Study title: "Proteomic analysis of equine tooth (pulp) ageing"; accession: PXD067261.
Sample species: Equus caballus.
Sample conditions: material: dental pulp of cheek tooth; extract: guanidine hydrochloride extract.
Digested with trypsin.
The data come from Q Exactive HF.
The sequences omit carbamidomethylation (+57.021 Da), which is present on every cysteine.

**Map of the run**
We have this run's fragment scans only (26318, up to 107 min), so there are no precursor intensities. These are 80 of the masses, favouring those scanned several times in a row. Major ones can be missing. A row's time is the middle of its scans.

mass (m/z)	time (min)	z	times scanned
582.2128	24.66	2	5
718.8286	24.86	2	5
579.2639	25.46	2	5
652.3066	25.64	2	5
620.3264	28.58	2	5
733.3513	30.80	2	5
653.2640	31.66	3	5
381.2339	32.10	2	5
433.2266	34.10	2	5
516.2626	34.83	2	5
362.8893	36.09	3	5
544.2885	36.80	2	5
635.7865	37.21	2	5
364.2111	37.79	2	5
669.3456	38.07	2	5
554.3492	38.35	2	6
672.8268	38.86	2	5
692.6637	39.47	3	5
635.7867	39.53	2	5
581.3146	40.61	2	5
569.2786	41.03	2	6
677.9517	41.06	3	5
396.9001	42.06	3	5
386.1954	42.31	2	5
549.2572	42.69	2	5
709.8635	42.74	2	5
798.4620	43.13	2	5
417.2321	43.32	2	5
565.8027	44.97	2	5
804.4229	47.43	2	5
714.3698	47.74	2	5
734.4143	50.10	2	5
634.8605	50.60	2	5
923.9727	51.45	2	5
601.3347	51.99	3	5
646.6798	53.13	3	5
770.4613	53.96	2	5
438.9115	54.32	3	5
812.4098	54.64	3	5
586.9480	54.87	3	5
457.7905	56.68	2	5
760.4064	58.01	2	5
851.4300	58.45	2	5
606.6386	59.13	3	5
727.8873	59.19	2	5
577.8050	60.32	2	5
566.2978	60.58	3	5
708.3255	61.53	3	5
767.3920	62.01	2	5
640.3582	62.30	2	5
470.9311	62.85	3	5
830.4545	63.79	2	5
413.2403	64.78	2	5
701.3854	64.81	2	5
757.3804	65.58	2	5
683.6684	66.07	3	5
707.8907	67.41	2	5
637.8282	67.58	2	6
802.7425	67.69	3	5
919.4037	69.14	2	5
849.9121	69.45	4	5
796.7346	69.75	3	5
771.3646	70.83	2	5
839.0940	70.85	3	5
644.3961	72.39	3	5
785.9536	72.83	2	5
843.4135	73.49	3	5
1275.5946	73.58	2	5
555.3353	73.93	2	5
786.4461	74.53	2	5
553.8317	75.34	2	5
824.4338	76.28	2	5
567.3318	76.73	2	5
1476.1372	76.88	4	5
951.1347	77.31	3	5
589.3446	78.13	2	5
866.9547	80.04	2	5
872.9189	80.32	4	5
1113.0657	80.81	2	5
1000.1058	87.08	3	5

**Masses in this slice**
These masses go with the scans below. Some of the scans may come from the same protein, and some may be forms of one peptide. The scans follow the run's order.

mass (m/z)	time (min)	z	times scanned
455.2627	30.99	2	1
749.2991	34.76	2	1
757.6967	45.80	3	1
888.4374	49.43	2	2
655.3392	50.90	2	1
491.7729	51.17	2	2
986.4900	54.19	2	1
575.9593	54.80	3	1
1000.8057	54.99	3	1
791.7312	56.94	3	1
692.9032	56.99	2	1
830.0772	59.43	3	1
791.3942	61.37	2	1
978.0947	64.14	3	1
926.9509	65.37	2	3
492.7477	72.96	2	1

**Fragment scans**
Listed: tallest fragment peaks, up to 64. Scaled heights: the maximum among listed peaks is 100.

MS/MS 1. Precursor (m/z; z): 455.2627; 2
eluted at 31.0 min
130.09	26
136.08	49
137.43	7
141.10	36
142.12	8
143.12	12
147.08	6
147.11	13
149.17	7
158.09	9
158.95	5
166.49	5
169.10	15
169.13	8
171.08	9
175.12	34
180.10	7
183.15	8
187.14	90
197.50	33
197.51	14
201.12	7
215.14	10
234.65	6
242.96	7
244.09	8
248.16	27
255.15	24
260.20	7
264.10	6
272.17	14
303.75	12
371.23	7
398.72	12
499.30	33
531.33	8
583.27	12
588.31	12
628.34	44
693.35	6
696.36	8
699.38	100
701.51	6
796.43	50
Match: IPAENLPR
Estimated confidence: 99%
What each peak is: {"y1-NH3": 158.09, "y1": 175.12, "a2": 183.15, "y2-NH3": 255.15, "y2": 272.17, "y7^2": 398.72, "y4": 499.30, "y5": 628.34, "y6": 699.38, "y7": 796.43}

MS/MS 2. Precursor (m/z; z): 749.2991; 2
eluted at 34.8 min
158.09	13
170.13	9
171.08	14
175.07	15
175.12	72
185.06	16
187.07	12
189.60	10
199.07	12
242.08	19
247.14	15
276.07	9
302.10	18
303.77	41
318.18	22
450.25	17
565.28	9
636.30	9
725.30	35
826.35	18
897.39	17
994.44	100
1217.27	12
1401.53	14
Match: DSGEDPATCDFQR
Estimated confidence: 99%
What each peak is: {"y1-NH3": 158.09, "a2": 175.07, "y1": 175.12, "b2-H2O": 185.06, "int. GE": 187.07, "b3-H2O": 242.08, "int. CD": 276.07, "int. GED": 302.10, "y3": 450.25, "y4": 565.28, "y5": 725.30, "y6": 826.35, "y7": 897.39, "y8": 994.44}

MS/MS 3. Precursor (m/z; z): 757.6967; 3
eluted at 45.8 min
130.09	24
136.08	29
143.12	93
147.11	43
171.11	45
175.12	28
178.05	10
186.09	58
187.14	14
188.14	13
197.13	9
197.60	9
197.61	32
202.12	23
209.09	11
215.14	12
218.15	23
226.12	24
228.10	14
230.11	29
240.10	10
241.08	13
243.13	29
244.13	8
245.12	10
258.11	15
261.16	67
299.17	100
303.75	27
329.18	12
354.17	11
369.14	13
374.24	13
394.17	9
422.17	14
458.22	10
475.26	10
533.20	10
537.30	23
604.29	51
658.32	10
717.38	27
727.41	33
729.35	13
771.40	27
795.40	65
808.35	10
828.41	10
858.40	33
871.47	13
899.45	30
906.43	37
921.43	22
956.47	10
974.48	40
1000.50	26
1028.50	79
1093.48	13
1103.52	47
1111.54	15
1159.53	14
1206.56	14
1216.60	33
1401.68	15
Match: no confident match
Some peaks fit a peptide that may have been co-isolated: AVSDRELQEMSTQGSNYINK, charge 3, m/z 757.36; its peaks: y1 147.11, b2 171.11, y2 261.16, y3 374.24, y4 537.30, b6 658.32, b7 771.40, y7 795.40, b8 899.45, b9 1028.50, y10 1111.54

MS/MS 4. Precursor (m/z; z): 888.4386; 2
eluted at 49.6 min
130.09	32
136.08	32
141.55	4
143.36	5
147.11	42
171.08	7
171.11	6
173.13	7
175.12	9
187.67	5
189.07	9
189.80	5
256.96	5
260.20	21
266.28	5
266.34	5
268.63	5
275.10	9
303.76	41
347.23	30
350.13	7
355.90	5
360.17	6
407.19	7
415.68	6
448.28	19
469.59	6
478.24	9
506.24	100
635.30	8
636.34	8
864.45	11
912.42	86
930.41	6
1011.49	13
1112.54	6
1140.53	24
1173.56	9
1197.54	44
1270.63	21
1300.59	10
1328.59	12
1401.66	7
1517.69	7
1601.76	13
Match: SLLRFSCEM(+15.99)GYQLR
Estimated confidence: 70%
Lower-ranked matches: something unlisted (prob. 30%)
What each peak is: {"immonium Y": 136.08, "a2": 173.13, "y1": 175.12, "y5": 636.34, "b7": 864.45, "y7": 912.42, "a9": 1112.54, "b9": 1140.53, "b10": 1197.54, "b13": 1601.76}

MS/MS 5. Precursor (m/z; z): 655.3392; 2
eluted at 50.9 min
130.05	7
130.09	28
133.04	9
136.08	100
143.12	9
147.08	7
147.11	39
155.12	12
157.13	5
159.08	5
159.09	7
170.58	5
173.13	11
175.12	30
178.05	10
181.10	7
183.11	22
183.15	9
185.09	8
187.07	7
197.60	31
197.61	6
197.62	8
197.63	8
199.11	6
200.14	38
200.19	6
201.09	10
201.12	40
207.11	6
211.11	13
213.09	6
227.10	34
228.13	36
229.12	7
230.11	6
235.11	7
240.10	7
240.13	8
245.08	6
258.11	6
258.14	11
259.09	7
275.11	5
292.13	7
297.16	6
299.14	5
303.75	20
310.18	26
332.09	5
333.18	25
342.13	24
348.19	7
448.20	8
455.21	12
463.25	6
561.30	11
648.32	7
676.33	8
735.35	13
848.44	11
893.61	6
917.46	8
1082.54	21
Match: VQSFLSSLDGEK
Estimated confidence: 99%
What each peak is: {"y1-NH3": 130.09, "y1": 147.11, "a2": 200.14, "b2-NH3": 211.11, "b2": 228.13, "y2-H2O": 258.14, "b3-H2O": 297.16, "y3": 333.18, "int. SFL": 348.19, "y4": 448.20, "y6": 648.32, "y7": 735.35, "y8": 848.44, "y10": 1082.54}

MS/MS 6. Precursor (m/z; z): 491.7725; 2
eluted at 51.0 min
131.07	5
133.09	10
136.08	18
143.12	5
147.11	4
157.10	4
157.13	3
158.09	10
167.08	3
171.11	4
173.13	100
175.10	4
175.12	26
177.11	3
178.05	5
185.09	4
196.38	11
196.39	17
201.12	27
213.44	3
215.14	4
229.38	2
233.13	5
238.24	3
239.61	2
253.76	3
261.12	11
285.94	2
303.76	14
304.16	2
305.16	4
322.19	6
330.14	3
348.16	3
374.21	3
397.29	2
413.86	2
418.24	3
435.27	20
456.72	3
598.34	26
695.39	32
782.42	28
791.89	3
Match: SLSPYLFR
Estimated confidence: 99%
What each peak is: {"immonium Y": 136.08, "int. SP-CO": 157.10, "y1-NH3": 158.09, "int. SP-H2O": 167.08, "a2": 173.13, "y1": 175.12, "int. SP": 185.09, "b2": 201.12, "int. PY-CO": 233.13, "int. PY": 261.12, "y2-NH3": 305.16, "y2": 322.19, "int. SPY-H2O": 330.14, "int. SPY": 348.16, "int. PYL": 374.21, "y3-NH3": 418.24, "y3": 435.27, "y4": 598.34, "y5": 695.39, "y6": 782.42}

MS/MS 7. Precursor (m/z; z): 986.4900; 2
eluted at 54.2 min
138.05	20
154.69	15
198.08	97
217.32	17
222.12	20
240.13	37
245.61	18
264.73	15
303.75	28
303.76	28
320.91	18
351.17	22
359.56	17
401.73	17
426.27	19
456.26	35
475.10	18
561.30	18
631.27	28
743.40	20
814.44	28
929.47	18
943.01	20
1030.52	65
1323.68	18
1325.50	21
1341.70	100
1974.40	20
Match: (-17.03)-QKEFDPTITDASLSPPSR
Estimated confidence: 90%
What each peak is: {"b2-H2O": 222.12, "b2": 240.13, "b3-H2O": 351.17, "y4": 456.26, "b5": 631.27, "y7": 743.40, "y8": 814.44, "y9": 929.47, "y10": 1030.52, "y13-H2O": 1323.68, "y13": 1341.70}

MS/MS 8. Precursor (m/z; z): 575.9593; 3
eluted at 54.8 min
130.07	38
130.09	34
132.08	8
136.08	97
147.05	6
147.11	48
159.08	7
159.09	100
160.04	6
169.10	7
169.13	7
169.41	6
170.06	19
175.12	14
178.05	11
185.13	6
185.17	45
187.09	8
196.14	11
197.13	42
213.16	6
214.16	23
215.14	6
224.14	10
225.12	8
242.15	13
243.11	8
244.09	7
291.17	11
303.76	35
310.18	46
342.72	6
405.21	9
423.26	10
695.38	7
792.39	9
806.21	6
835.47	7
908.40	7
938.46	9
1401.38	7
Match: QLYAWNDGNQIIYK
Estimated confidence: 90%
What each peak is: {"y1-NH3": 130.09, "immonium Y": 136.08, "y1": 147.11, "immonium W": 159.09, "a2": 214.16, "b2-H2O": 224.14, "b2-NH3": 225.12, "b2": 242.15, "int. NQ": 243.11, "y2": 310.18, "b3": 405.21, "y3": 423.26, "y7": 835.47}

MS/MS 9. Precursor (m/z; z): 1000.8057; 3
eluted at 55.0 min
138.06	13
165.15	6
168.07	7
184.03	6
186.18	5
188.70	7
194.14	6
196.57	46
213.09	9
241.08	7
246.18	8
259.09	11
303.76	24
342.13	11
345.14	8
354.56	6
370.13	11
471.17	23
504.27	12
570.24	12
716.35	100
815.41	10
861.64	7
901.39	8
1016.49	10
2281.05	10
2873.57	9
Match: QEEESLGQVTDQVEVNAQNSVPDEEVK
Estimated confidence: 60%
Lower-ranked matches: something unlisted (prob. 40%)
What each peak is: {"int. PD": 213.09, "b2-NH3": 241.08, "y2": 246.18, "int. EE": 259.09, "int. PDE": 342.13, "int. TDQ": 345.14, "b3-NH3": 370.13, "int. PDEE": 471.17, "y4": 504.27, "int. PDEEV": 570.24, "y6": 716.35, "y7": 815.41, "b8": 901.39, "y9": 1016.49}

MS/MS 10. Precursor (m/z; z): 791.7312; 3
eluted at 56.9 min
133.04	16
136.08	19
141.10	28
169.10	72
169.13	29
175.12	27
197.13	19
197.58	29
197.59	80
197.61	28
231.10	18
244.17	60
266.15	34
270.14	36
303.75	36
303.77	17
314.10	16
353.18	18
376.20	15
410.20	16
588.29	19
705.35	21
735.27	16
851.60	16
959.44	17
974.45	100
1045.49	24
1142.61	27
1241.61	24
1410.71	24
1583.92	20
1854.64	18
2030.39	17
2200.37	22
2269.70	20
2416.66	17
Match: (+42.01)-AAPATSAPSAPPAPVAPGDLSEGGSR
Estimated confidence: 90%
What each peak is: {"y1": 175.12, "int. APP": 266.15, "int. PAT": 270.14, "b4": 353.18, "y4": 376.20, "y7": 705.35, "y10": 974.45, "y11": 1045.49, "y13": 1241.61}

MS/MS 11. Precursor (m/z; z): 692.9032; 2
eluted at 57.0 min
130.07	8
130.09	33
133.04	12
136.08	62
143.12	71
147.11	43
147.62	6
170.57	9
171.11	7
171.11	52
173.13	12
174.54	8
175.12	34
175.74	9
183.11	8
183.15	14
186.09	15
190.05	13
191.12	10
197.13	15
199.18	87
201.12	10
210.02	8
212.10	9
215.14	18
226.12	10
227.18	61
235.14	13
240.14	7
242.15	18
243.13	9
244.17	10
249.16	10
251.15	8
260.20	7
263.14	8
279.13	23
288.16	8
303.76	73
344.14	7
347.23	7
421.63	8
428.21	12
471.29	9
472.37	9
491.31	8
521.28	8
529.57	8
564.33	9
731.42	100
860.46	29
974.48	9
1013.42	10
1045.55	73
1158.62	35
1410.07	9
Match: LLIGQEPLAFQR
Estimated confidence: 99%
What each peak is: {"y1": 175.12, "a2": 199.18, "b2": 227.18, "int. IGQE": 428.21, "y4": 521.28, "y6": 731.42, "y7": 860.46, "y9": 1045.55, "y10": 1158.62}

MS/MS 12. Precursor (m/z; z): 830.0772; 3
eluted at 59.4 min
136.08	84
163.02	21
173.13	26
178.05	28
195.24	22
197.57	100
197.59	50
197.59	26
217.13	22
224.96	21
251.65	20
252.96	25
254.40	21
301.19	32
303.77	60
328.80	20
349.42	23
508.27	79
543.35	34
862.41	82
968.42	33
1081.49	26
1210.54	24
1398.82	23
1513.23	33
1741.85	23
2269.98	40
Match: (-17.03)-QGTFHSQQALEYGTQLVGGTTPGK
Estimated confidence: 60%
Lower-ranked matches: something unlisted (prob. 40%)
What each peak is: {"immonium Y": 136.08, "y3": 301.19, "b9": 968.42, "b10": 1081.49, "b11": 1210.54}

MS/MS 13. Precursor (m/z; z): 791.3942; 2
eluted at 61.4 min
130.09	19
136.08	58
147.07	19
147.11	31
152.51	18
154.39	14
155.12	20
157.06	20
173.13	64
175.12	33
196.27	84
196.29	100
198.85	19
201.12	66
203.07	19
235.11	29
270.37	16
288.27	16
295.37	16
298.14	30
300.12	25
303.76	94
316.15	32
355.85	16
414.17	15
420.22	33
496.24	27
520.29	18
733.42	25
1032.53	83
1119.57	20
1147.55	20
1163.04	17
Match: no confident match

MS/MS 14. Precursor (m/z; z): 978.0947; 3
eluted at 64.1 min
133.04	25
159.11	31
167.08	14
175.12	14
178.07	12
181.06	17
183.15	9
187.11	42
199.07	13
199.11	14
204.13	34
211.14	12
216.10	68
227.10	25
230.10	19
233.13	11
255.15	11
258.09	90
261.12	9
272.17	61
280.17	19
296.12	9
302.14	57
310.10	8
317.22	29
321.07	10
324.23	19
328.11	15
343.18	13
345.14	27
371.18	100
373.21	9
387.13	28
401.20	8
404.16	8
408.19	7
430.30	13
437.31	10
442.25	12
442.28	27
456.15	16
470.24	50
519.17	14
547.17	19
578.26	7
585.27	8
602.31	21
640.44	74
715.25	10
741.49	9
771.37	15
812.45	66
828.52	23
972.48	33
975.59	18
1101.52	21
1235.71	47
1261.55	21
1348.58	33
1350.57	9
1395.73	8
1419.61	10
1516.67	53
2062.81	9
Match: SVDVPCIVPECCPASCECPLCGLPR
Estimated confidence: 99%
What each peak is: {"immonium C(cam)": 133.04, "a2": 159.11, "y1": 175.12, "b2": 187.11, "y2-NH3": 255.15, "y2": 272.17, "b3": 302.14, "int. PCI": 371.18, "a4": 373.21, "int. PEC": 387.13, "b4": 401.20, "y4": 442.28, "int. VPCI": 470.24, "int. PECC": 547.17, "y5": 602.31, "int. PECCPA": 715.25, "b7": 771.37, "y7": 812.45, "y8": 972.48, "y9": 1101.52, "y10": 1261.55, "y11": 1348.58, "y12": 1419.61, "y13": 1516.67}

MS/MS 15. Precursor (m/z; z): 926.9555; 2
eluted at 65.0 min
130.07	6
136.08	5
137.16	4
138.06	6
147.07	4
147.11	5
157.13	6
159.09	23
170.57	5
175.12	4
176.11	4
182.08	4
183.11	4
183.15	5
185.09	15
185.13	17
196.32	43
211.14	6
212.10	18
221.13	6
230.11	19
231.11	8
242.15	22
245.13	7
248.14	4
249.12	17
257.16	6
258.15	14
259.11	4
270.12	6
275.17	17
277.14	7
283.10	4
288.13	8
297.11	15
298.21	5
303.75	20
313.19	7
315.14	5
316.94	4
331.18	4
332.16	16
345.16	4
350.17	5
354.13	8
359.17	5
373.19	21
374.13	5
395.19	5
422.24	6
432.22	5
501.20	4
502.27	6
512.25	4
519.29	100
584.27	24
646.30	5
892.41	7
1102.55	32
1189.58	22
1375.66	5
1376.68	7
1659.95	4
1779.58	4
Match: GATFTWSPLSGNDPFQK
Estimated confidence: 90%
What each peak is: {"y1": 147.11, "immonium W": 159.09, "int. PL-CO": 183.15, "int. SP": 185.09, "int. PL": 211.14, "b3-H2O": 212.10, "int. TF-CO": 221.13, "b3": 230.11, "int. TF-H2O": 231.11, "int. PF": 245.13, "int. TF": 249.12, "y2-H2O": 257.16, "y2-NH3": 258.15, "int. TW-H2O": 270.12, "y2": 275.17, "int. TW": 288.13, "int. TFT-H2O": 332.16, "int. TFT": 350.17, "b4-H2O": 359.17, "int. PFQ": 373.19, "int. SGND": 374.13, "y3": 422.24, "y4-NH3": 502.27, "y4": 519.29, "int. PLSGND": 584.27, "b6-H2O": 646.30, "y8": 892.41, "y10": 1102.55, "y11": 1189.58, "y12": 1375.66}

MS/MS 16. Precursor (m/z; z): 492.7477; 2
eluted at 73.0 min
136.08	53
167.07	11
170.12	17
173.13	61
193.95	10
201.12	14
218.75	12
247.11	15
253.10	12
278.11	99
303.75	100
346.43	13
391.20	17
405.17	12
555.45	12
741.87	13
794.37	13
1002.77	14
Match: TVYNLFMP
Estimated confidence: 90%
What each peak is: {"immonium Y": 136.08, "a2": 173.13, "b2": 201.12, "y2": 247.11, "int. YNL": 391.20}

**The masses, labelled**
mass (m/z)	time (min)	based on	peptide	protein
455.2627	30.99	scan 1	IPAENLPR	SIRT5
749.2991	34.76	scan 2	DSGEDPATCDFQR	SPP2
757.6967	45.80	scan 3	unknown	-
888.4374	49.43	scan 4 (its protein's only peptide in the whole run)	SLLRFSCEM(+15.99)GYQLR (uncertain)	CSMD1, if the peptide is right (rests on one peptide)
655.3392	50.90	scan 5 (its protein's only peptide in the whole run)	VQSFLSSLDGEK	FAM114A1 (rests on one peptide)
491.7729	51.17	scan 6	SLSPYLFR	SPP2
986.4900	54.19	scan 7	(-17.03)-QKEFDPTITDASLSPPSR	CALD1
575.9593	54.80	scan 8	QLYAWNDGNQIIYK	OLFML1
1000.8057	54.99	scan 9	QEEESLGQVTDQVEVNAQNSVPDEEVK (uncertain)	CALD1, if the peptide is right
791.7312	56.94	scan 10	(+42.01)-AAPATSAPSAPPAPVAPGDLSEGGSR	TYMP
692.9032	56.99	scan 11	LLIGQEPLAFQR	UTRN
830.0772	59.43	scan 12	(-17.03)-QGTFHSQQALEYGTQLVGGTTPGK (uncertain)	Mitochondrial succinyl-CoA ligase (GDP-forming) subunit alpha-like protein (K9K3M7), if the peptide is right
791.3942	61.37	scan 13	unknown	-
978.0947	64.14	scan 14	SVDVPCIVPECCPASCECPLCGLPR	Ig-like domain-containing protein (H9GZV1)
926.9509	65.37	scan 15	GATFTWSPLSGNDPFQK	Ig-like domain-containing protein (H9GZV1)
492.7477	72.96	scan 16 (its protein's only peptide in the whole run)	TVYNLFMP	GSTA4 (rests on one peptide)

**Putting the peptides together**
- Scans 2 and 6: 2 peptides of Secreted phosphoprotein 24 (SPP2, F7DIX7). These scans cover residues 53-60 and 93-105 of its 207 residues.
- Scans 14 and 15: 2 peptides of Ig-like domain-containing protein (H9GZV1). These scans cover residues 110-134 and 165-181 of its 362 residues.